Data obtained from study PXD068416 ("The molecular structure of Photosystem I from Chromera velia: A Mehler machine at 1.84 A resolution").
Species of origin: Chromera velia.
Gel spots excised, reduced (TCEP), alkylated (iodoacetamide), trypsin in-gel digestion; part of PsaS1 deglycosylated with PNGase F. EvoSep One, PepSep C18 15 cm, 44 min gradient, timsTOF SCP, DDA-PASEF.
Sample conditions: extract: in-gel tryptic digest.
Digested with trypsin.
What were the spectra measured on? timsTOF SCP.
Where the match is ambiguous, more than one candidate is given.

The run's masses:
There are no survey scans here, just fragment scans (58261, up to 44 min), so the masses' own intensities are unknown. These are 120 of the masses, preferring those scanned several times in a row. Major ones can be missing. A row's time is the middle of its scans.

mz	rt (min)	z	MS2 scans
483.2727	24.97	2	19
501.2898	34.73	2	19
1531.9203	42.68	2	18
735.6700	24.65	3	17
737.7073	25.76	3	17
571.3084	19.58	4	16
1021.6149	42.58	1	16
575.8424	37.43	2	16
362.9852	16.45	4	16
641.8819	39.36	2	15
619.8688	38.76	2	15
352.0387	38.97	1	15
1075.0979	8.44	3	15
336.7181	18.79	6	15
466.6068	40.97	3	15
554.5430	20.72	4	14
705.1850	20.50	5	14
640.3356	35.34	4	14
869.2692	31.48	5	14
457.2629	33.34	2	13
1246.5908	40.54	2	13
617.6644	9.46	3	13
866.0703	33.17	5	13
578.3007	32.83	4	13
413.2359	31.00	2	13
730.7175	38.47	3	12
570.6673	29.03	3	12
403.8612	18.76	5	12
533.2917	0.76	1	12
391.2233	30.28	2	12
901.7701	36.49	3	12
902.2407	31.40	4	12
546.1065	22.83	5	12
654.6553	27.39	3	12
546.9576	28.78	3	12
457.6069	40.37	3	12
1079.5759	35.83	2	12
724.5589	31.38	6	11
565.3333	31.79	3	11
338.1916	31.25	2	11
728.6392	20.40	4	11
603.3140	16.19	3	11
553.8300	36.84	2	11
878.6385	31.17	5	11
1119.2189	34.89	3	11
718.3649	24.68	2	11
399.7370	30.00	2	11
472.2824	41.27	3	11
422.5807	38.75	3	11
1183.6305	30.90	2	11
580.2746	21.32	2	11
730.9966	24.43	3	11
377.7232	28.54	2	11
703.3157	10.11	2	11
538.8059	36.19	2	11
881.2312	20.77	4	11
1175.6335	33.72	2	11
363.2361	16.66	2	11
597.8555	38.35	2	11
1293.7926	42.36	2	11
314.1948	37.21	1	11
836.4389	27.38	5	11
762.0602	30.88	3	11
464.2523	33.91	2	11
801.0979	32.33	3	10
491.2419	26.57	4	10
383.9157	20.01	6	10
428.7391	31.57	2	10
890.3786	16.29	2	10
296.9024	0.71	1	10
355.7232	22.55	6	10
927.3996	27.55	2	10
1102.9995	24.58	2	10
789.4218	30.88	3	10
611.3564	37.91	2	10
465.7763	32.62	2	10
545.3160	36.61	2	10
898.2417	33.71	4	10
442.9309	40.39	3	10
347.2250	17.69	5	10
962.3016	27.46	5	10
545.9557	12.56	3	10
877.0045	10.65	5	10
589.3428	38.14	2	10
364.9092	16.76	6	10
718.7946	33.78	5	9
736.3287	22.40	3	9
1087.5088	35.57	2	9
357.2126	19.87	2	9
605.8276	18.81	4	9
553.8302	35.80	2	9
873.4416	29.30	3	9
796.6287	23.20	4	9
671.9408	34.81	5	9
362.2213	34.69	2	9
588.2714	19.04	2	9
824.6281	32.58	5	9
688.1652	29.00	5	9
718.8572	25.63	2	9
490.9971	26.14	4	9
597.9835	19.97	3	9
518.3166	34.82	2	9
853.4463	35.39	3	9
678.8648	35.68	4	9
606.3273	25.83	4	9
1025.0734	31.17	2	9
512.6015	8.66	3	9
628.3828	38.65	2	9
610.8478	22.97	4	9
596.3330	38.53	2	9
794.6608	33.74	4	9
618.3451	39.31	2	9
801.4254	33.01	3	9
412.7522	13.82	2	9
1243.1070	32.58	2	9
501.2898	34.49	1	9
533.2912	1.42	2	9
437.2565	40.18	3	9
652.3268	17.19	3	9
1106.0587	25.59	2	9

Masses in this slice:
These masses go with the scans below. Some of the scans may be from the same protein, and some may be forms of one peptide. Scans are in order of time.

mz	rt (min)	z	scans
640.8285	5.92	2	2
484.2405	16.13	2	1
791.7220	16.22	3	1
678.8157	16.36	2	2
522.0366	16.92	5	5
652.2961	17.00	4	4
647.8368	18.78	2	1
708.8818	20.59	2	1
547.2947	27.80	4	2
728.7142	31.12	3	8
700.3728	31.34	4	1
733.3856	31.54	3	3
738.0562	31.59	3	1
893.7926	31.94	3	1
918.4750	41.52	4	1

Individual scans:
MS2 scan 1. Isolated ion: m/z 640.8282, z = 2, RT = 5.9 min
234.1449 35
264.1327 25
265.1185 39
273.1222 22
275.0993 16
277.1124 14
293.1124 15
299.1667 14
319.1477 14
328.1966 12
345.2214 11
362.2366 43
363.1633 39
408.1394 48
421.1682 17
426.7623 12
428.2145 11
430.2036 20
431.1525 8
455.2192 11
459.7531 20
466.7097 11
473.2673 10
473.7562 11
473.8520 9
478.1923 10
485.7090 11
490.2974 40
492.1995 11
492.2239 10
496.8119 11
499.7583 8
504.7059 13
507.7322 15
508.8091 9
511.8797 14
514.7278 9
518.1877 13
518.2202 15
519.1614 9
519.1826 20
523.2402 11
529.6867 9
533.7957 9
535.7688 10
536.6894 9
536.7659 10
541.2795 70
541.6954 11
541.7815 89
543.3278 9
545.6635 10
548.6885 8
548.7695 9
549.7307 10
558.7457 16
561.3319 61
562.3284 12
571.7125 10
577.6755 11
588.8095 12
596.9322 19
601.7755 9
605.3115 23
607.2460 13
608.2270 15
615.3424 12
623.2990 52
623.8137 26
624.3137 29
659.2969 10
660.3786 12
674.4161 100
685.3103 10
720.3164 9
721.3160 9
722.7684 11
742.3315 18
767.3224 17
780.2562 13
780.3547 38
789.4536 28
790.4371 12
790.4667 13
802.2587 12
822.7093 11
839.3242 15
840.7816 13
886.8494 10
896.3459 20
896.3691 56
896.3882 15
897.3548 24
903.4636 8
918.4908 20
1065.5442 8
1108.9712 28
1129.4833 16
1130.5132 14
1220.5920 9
Call: AQYEDIAQKSK, probability 0.99
Annotation: y2 = 234.1449; y3 = 362.2366; y4 = 490.2974; y5 = 561.3319; y6 = 674.4161; y7 = 789.4536; y8 = 918.4908; y8^2+ = 459.7531; y9^2+ = 541.2795; y10^2+ = 605.3115; b3 = 363.1633; b4 = 492.1995; b5 = 607.2460; b6 = 720.3164; y4-17 = 473.2673; y5-18 = 543.3278; int(AQK) = 328.1966; int(YED) = 408.1394; int(QYE) = 421.1682; int(DIAQ) = 428.2145; y9^2+ isotope = 541.7815

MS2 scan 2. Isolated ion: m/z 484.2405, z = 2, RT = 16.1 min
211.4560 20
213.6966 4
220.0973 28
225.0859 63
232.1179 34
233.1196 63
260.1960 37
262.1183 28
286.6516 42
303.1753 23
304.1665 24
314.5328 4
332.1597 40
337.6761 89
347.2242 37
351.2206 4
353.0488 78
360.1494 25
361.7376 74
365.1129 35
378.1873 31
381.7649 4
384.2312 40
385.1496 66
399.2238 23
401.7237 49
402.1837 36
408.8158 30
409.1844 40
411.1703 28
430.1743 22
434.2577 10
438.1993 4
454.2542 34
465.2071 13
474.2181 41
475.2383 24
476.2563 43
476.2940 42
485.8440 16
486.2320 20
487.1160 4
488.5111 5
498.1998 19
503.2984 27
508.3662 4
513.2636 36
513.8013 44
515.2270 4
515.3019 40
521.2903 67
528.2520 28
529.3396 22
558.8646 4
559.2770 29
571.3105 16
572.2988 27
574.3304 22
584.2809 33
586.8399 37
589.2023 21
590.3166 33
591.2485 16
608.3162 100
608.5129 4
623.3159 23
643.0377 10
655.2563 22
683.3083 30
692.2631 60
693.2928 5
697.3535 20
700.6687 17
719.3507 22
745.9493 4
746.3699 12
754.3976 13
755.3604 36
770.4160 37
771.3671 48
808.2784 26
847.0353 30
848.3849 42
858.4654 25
Call: [Gln->pyro-Glu]-QFTSSSSIK, probability 0.65
Annotation: y2 = 260.1960; y3 = 347.2242; y4 = 434.2577; y5 = 521.2903; y6 = 608.3162; b3 = 360.1494; y6-18 = 590.3166; a3 = 332.1597; precursor-18^2+ = 475.2383

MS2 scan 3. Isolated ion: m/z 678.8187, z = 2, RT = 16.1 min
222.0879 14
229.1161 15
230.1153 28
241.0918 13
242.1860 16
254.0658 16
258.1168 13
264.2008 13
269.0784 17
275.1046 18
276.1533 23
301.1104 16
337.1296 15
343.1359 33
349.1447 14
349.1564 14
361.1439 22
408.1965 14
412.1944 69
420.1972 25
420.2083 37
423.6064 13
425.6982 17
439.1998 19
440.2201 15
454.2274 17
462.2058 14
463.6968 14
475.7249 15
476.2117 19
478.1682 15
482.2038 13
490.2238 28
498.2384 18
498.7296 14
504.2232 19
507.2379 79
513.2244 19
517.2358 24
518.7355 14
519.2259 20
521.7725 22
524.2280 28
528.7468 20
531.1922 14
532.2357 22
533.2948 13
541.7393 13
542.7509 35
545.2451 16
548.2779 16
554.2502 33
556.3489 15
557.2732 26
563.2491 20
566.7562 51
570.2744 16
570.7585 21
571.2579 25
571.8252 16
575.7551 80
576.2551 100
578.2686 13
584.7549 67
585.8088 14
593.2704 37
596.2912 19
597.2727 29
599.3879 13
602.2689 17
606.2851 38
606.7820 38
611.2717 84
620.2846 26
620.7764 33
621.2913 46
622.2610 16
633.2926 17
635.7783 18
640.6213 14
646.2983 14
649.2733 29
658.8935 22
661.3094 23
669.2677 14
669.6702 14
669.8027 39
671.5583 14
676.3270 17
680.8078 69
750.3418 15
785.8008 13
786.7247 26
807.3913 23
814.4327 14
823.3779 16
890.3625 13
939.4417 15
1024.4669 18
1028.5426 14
Call: GGGGGGFRGFSSGSAV, probability 0.98
Annotation: y3 = 276.1533; y5 = 420.2083; y6 = 507.2379; b6 = 343.1359; b8 = 646.2983; b10^2+ = 425.6982; b12 = 1024.4669; b14^2+ = 584.7549; b15^2+ = 620.2846; b12-17^2+ = 504.2232; b13-18^2+ = 532.2357; b14-18^2+ = 575.7551; b14-17^2+ = 576.2551; b15-18^2+ = 611.2717; precursor-18^2+ = 669.8027

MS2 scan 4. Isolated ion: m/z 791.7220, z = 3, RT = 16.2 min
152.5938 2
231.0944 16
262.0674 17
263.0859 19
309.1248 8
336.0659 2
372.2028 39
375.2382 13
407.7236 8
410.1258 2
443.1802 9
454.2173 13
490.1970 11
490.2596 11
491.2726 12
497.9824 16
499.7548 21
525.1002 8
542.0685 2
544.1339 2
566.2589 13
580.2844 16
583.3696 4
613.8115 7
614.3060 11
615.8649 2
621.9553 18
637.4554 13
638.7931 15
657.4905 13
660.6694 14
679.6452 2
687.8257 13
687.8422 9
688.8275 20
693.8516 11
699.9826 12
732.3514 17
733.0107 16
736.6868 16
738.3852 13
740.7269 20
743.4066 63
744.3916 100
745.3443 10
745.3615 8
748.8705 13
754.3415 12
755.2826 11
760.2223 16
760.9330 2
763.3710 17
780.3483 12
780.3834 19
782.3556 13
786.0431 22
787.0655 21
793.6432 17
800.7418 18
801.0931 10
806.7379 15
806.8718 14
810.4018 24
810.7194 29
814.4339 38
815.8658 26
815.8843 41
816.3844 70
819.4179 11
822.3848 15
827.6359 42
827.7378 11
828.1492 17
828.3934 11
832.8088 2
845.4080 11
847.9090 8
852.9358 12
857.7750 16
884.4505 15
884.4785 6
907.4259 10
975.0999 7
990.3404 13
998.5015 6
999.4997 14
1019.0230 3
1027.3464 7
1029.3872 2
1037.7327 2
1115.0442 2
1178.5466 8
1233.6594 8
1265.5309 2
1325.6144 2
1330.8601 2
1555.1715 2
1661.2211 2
Call: LRGQTGGDVNVEM[Oxidation]DAAPGVDLSR, probability 0.75
Annotation: y3 = 375.2382; y4 = 490.2596; y7 = 743.4066; y7^2+ = 372.2028; y8 = 814.4339; y8^2+ = 407.7236; y12^2+ = 638.7931; y14^2+ = 745.3443; b9 = 884.4505; b10 = 998.5015; b10^2+ = 499.7548; b12^2+ = 613.8115; b15^2+ = 780.3483; b16^2+ = 815.8843; b16-18^2+ = 806.8718; precursor-17^3+ = 786.0431; int(NVEM[Oxidation]) = 490.1970; b16^2+ isotope = 816.3844

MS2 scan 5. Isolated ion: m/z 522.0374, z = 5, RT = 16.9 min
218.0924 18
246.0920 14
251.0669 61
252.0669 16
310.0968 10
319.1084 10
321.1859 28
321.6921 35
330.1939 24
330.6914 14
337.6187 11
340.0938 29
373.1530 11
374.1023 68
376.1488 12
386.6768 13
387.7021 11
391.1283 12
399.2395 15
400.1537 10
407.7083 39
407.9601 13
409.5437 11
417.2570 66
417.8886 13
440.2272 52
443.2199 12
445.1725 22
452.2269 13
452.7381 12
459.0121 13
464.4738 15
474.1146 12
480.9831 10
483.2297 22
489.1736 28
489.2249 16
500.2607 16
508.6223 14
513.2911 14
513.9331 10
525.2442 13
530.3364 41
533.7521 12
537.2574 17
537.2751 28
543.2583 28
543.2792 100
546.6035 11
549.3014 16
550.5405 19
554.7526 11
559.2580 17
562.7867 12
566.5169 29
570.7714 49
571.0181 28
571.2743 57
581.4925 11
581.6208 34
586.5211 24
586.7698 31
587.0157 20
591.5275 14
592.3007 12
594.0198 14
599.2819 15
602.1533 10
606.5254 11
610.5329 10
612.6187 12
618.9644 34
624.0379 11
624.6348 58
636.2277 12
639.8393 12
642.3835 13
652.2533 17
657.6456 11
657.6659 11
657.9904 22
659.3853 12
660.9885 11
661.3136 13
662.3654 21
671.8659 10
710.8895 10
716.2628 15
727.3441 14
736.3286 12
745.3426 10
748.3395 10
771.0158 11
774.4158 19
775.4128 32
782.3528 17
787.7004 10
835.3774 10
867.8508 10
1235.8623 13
Call: NMQDM[Oxidation]VEDYRNKYEDEINKR, probability 0.95
Annotation: y3 = 417.2570; y4 = 530.3364; y5 = 659.3853; y5^2+ = 330.1939; y6 = 774.4158; y6^2+ = 387.7021; y7^2+ = 452.2269; y8^2+ = 533.7521; y12^3+ = 543.2792; y13^3+ = 581.6208; y14^3+ = 624.6348; y15^3+ = 657.6659; y18^3+ = 787.7004; b2 = 246.0920; b4 = 489.1736; y5-18^2+ = 321.1859; y7-18^2+ = 443.2199; y8-17^2+ = 525.2442; a2 = 218.0924; int(QDM[Oxidation]) = 391.1283

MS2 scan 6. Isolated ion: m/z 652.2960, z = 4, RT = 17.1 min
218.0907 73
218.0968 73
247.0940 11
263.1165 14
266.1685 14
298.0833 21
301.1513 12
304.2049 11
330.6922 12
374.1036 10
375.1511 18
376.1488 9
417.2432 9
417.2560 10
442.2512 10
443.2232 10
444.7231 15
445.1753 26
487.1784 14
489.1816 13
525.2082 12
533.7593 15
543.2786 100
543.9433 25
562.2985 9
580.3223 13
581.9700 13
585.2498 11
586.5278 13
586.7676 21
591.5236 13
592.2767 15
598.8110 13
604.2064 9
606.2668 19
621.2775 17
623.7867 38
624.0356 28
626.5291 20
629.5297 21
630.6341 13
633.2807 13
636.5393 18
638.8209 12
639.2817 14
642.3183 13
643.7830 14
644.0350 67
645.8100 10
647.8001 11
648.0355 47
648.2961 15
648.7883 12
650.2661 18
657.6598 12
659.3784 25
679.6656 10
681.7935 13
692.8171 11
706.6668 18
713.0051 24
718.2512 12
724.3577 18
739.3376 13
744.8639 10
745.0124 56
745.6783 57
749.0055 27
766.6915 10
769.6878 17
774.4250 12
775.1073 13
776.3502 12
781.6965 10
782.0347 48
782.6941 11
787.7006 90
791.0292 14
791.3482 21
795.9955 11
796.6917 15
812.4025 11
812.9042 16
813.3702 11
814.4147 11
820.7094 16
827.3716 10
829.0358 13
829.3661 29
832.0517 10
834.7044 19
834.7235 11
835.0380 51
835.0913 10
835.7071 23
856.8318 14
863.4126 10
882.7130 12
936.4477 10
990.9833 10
The same neutral mass as scan 5, at another charge and at about the same time. The peaks in common include that scan's b4, y3, y5, y6, y8^2+, y12^3+, y15^3+ and y18^3+.
Call: NMQDM[Oxidation]VEDYRNKYEDEINKR, probability 0.75; or NM[Oxidation]QDMVEDYRNKYEDEINKR, probability 0.25
Annotation (top candidate): y3 = 417.2560; y5 = 659.3784; y6 = 774.4250; y8^2+ = 533.7593; y12^2+ = 814.4147; y12^3+ = 543.2786; y14^2+ = 936.4477; y15^3+ = 657.6598; y16^3+ = 706.6668; y17^3+ = 745.0124; y18^3+ = 787.7006; y19^4+ = 623.7867; b4 = 489.1816; y7-18^2+ = 443.2232; y11-17^2+ = 724.3577; y13-17^2+ = 863.4126; b6-17 = 718.2512; a2 = 218.0968; precursor-18^4+ = 647.8001; precursor-17^4+ = 648.0355; y19^4+ isotope = 624.0356

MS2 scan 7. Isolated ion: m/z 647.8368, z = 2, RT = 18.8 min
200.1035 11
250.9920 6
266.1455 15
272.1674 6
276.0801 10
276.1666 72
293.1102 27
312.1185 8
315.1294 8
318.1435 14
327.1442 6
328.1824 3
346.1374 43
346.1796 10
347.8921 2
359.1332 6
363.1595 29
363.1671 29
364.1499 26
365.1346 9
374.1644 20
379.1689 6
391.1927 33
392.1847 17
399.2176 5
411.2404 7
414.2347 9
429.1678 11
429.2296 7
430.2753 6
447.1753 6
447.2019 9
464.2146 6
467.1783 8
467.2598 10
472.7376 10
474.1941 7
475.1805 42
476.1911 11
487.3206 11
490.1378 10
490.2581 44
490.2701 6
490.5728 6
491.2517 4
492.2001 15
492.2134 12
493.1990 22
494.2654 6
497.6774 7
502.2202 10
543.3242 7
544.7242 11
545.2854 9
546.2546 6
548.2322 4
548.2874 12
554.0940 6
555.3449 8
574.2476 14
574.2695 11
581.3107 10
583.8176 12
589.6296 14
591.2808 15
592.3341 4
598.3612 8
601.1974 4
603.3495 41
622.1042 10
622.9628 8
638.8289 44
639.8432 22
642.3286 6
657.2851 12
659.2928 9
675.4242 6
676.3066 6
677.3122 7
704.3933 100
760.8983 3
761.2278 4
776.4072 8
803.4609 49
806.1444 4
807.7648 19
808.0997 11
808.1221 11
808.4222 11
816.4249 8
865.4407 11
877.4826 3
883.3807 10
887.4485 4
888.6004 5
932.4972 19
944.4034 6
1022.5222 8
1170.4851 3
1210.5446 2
Call: no confident match

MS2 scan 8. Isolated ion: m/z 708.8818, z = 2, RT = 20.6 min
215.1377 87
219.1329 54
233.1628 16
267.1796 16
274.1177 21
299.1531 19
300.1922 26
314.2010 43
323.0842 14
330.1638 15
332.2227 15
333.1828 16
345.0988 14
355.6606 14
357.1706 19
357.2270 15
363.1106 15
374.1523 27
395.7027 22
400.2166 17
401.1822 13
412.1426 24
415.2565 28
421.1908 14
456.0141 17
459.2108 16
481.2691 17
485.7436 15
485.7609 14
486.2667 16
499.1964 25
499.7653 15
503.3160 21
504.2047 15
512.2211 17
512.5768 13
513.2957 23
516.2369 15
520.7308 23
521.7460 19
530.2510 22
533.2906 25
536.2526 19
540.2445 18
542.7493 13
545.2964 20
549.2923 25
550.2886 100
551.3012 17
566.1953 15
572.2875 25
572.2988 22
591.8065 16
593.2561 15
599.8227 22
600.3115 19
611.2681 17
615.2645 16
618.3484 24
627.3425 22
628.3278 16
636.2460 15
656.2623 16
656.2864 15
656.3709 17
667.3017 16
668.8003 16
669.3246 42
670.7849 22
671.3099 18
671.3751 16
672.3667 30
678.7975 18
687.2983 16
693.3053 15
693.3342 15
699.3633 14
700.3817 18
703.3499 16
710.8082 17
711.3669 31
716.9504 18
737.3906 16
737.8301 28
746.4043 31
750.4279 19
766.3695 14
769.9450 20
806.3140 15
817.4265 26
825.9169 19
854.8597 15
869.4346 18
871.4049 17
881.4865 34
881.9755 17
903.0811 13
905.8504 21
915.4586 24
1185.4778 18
Call: TIVEEVQDGKVIS, probability 0.99
Annotation: y2 = 219.1329; y5 = 503.3160; y6 = 618.3484; y7 = 746.4043; b2 = 215.1377; b5 = 572.2875; b10^2+ = 550.2886; b11^2+ = 599.8227; b12^2+ = 656.3709; y3-18 = 300.1922; precursor-17^2+ = 700.3817; int(DGKV) = 400.2166

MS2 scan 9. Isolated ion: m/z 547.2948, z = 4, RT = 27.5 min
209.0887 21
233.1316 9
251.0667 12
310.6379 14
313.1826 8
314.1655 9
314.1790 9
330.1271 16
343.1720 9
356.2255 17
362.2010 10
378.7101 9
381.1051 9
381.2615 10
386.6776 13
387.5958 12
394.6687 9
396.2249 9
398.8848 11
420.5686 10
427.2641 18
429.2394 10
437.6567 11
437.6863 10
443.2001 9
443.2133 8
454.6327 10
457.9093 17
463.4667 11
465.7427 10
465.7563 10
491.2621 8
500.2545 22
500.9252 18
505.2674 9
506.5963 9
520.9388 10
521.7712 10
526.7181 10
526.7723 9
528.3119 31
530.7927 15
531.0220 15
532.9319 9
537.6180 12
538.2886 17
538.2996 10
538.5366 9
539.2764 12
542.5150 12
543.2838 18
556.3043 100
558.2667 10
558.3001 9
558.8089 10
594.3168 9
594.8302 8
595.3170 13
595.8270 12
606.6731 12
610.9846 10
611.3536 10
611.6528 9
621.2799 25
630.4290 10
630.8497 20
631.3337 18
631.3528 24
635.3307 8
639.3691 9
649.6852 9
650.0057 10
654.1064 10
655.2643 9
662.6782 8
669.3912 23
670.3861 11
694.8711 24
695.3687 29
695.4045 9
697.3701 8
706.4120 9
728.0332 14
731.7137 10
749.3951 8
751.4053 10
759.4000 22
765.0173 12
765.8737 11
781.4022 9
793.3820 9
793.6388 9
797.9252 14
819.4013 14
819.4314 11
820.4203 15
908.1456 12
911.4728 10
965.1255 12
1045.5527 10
Call: NKLAELEEALQKAKQDMAR, probability 0.99
Annotation: y7 = 819.4013; y9^2+ = 538.2886; y10^2+ = 594.8302; y11^3+ = 420.5686; y12^2+ = 694.8711; y13^2+ = 759.4000; y13^3+ = 506.5963; y16^3+ = 610.9846; b3 = 356.2255; b4 = 427.2641; b5 = 556.3043; b6 = 669.3912; y8-17^2+ = 465.7427; b5-18 = 538.2996; b5-17 = 539.2764; b7-17 = 781.4022; a5 = 528.3119; int(EEA) = 330.1271; int(AELE) = 443.2133; y12^2+ isotope = 695.3687

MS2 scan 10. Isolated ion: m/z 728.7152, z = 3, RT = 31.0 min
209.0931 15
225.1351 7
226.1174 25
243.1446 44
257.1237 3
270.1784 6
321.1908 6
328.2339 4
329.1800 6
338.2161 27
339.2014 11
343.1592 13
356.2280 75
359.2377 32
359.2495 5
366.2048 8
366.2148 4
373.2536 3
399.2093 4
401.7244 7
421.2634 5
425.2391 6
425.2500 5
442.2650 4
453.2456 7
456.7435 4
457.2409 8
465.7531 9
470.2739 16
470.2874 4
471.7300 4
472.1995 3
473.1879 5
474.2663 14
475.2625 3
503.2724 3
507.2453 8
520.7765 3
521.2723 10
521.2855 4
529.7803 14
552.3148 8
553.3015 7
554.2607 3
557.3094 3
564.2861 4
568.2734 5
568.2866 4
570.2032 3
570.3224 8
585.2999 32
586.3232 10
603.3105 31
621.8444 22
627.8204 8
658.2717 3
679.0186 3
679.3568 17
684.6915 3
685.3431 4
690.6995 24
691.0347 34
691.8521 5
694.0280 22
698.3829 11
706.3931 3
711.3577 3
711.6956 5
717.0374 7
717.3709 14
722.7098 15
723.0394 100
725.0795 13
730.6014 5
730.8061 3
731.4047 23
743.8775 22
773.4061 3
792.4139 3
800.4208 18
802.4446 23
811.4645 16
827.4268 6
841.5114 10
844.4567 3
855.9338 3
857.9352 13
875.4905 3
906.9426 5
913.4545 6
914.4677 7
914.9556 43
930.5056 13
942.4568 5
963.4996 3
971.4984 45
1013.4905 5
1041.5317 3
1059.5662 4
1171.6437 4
Call: NKLNDLEDALQQAKEDLAR, probability 0.99
Annotation: y3 = 359.2377; y4 = 474.2663; y5 = 603.3105; y6 = 731.4047; y6^2+ = 366.2048; y7 = 802.4446; y7^2+ = 401.7244; y8 = 930.5056; y8^2+ = 465.7531; y9^2+ = 529.7803; y10 = 1171.6437; y10^2+ = 586.3232; y11^2+ = 621.8444; y12^2+ = 679.3568; y13^2+ = 743.8775; y14^2+ = 800.4208; y15^2+ = 857.9352; y16^2+ = 914.9556; y17^2+ = 971.4984; y18^3+ = 690.6995; b2 = 243.1446; b3 = 356.2280; b4 = 470.2739; b5 = 585.2999; b6 = 698.3829; b7 = 827.4268; b8 = 942.4568; b8^2+ = 471.7300; b9 = 1013.4905; b9^2+ = 507.2453; b11^2+ = 627.8204; b12^2+ = 691.8521; b15^2+ = 855.9338; b16^2+ = 913.4545; y4-17 = 457.2409; y8-18^2+ = 456.7435; y9-17 = 1041.5317; y9-18^2+ = 520.7765; y9-17^2+ = 521.2723; b2-18 = 225.1351; b2-17 = 226.1174; b3-18 = 338.2161; b3-17 = 339.2014; b4-17 = 453.2456; b5-17 = 568.2734; a3 = 328.2339; precursor-18^3+ = 722.7098; precursor-17^3+ = 723.0394; int(QQ) = 257.1237; int(AKE) = 329.1800; int(LND) = 343.1592; int(DLED) = 473.1879; y18^3+ isotope = 691.0347

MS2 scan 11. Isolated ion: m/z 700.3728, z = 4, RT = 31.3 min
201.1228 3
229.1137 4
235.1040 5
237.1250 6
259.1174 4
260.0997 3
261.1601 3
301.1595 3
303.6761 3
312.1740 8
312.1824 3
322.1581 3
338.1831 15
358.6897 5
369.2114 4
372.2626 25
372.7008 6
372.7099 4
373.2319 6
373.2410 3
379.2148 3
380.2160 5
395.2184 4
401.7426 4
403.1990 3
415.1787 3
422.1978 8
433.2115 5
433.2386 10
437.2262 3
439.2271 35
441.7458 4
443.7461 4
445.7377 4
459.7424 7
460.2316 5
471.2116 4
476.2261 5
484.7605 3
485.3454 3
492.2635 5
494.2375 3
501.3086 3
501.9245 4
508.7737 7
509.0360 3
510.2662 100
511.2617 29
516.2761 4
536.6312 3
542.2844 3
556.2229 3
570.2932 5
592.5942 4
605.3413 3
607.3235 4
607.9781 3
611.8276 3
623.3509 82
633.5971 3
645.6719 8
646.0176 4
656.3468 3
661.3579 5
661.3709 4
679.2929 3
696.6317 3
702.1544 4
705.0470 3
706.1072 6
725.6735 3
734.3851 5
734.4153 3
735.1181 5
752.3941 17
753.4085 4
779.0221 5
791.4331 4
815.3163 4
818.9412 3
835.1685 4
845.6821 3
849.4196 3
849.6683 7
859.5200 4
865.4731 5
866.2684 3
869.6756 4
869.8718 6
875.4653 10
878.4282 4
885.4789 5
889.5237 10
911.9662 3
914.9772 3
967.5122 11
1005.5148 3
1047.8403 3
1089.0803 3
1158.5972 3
Call: LLRDYQELM[Oxidation]NTKLALDLEIATYR, probability 0.99
Annotation: y2 = 338.1831; y3 = 439.2271; y4 = 510.2662; y5 = 623.3509; y5^2+ = 312.1824; y6 = 752.3941; y7 = 865.4731; y7^2+ = 433.2386; y17^2+ = 1005.5148; b5 = 661.3709; b6^2+ = 395.2184; b7^2+ = 459.7424; b8^2+ = 516.2761; b16^2+ = 967.5122; b22^3+ = 875.4653; y3-17 = 422.1978; y4-18 = 492.2635; y5-18 = 605.3413; y6-18 = 734.3851

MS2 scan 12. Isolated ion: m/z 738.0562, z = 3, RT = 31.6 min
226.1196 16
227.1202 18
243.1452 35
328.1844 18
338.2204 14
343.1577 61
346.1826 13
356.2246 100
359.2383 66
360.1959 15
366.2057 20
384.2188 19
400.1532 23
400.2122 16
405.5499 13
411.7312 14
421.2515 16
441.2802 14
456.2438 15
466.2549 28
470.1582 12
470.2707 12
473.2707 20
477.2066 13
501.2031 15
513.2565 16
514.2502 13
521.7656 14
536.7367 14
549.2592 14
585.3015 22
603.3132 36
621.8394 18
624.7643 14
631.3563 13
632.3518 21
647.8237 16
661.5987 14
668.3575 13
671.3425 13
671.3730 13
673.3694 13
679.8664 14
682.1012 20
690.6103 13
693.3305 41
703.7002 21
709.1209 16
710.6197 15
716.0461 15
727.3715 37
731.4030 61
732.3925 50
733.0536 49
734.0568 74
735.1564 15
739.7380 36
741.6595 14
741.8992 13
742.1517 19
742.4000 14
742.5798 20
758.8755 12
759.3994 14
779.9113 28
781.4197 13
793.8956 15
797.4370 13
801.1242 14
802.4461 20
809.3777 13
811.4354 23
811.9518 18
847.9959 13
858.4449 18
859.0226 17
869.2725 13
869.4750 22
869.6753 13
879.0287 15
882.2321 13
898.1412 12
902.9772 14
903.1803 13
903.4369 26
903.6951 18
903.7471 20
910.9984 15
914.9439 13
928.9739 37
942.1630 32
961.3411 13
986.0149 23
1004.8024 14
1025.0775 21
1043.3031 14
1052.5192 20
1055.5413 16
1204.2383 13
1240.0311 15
Call: no peptide assigned

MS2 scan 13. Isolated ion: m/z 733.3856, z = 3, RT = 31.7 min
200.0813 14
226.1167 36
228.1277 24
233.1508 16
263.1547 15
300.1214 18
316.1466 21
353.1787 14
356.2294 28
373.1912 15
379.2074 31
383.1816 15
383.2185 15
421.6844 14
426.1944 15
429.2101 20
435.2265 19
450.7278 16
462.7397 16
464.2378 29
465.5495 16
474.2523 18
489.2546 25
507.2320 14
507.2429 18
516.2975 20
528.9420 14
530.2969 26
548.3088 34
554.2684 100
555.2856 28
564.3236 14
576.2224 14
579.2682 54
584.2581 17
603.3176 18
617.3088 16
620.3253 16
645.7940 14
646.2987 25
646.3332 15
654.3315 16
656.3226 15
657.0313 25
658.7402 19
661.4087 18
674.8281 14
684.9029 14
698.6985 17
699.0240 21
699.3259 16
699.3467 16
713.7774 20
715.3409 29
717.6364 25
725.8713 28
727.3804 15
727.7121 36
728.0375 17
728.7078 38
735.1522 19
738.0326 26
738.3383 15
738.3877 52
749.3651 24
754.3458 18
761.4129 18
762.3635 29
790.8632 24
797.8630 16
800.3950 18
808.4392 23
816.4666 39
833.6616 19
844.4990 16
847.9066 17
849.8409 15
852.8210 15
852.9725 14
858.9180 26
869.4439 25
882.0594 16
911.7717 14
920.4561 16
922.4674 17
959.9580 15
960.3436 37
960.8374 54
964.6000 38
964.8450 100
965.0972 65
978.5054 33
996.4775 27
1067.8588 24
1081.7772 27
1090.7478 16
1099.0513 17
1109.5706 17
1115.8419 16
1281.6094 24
Call: unknown

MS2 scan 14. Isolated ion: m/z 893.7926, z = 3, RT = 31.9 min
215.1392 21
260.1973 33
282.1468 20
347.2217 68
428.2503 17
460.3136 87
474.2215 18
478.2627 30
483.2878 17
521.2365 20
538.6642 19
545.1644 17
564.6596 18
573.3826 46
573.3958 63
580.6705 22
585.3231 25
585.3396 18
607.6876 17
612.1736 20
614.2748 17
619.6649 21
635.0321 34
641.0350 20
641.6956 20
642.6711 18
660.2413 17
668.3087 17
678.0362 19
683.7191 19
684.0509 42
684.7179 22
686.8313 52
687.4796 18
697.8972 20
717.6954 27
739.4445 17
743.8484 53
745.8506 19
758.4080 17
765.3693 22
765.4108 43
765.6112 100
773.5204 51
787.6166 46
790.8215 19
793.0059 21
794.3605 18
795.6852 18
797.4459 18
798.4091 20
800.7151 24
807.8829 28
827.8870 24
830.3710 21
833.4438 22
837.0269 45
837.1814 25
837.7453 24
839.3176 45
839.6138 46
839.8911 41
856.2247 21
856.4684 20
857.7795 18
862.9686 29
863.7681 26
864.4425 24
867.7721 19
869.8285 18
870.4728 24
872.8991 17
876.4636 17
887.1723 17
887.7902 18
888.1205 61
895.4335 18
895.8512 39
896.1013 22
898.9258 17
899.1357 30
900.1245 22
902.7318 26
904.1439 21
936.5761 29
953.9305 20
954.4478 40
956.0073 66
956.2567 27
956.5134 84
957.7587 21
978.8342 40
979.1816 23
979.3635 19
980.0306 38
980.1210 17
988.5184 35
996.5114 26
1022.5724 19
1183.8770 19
Call: ITDVRQEIEC[Carbamidomethyl]QNQEYSLLLSIK, probability 0.99
Annotation: y2 = 260.1973; y4 = 460.3136; y5 = 573.3958; y7 = 773.5204; y8 = 936.5761; y13^2+ = 798.4091; b2 = 215.1392; b5 = 585.3396; b8^2+ = 478.2627; b11^2+ = 686.8313; b12^2+ = 743.8484; b13^2+ = 807.8829; b15^2+ = 953.9305; precursor-18^3+ = 887.7902; precursor-17^3+ = 888.1205

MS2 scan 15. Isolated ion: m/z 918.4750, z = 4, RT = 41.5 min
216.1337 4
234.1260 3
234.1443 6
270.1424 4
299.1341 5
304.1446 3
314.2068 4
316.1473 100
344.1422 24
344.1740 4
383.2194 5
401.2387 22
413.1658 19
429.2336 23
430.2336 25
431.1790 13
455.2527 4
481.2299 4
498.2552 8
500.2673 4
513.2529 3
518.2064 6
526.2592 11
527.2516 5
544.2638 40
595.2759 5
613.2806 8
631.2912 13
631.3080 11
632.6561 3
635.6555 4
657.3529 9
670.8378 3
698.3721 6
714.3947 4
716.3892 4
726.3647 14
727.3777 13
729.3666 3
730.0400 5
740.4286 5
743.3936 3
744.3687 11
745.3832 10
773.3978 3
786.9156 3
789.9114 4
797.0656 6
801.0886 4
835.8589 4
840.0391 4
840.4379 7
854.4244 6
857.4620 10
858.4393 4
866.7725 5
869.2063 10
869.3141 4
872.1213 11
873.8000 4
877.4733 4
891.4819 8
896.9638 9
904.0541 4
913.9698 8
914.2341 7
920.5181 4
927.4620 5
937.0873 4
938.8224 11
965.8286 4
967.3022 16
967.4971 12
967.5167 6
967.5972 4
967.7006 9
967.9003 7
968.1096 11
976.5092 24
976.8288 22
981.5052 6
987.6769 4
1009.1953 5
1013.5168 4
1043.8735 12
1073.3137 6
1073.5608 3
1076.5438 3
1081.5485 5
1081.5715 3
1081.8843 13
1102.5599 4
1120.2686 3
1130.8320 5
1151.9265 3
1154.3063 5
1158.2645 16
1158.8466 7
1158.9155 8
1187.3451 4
Call: SLDLDSIIAEVKAQYEDIAQKSKAEAESLYQSK, probability 0.90
Annotation: y2 = 234.1443; y7 = 854.4244; y12^2+ = 670.8378; y17^3+ = 632.6561; y19^3+ = 730.0400; y23^3+ = 872.1213; y25^3+ = 938.8224; y26^3+ = 976.5092; y29^3+ = 1081.5485; b3 = 316.1473; b4 = 429.2336; b5 = 544.2638; b6 = 631.2912; b7 = 744.3687; b8 = 857.4620; y2-18 = 216.1337; y14-18^2+ = 789.9114; b5-18 = 526.2592; b6-18 = 613.2806; b7-18 = 726.3647; a4 = 401.2387; precursor-18^4+ = 913.9698; precursor-17^4+ = 914.2341; int(SII) = 314.2068; int(DLD) = 344.1422; int(DLDS) = 431.1790; y29^3+ isotope = 1081.8843

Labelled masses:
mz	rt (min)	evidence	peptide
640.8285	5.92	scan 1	AQYEDIAQKSK
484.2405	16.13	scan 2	[Gln->pyro-Glu]-QFTSSSSIK (uncertain)
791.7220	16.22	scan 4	LRGQTGGDVNVEM[Oxidation]DAAPGVDLSR (uncertain)
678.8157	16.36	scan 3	GGGGGGFRGFSSGSAV
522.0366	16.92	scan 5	NMQDM[Oxidation]VEDYRNKYEDEINKR
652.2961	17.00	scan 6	NMQDM[Oxidation]VEDYRNKYEDEINKR (site uncertain)
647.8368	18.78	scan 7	no label
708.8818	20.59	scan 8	TIVEEVQDGKVIS
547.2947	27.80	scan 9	NKLAELEEALQKAKQDMAR
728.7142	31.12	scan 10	NKLNDLEDALQQAKEDLAR
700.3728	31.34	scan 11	LLRDYQELM[Oxidation]NTKLALDLEIATYR
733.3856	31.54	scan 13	no label
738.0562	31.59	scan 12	no label
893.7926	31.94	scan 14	ITDVRQEIEC[Carbamidomethyl]QNQEYSLLLSIK
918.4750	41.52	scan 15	SLDLDSIIAEVKAQYEDIAQKSKAEAESLYQSK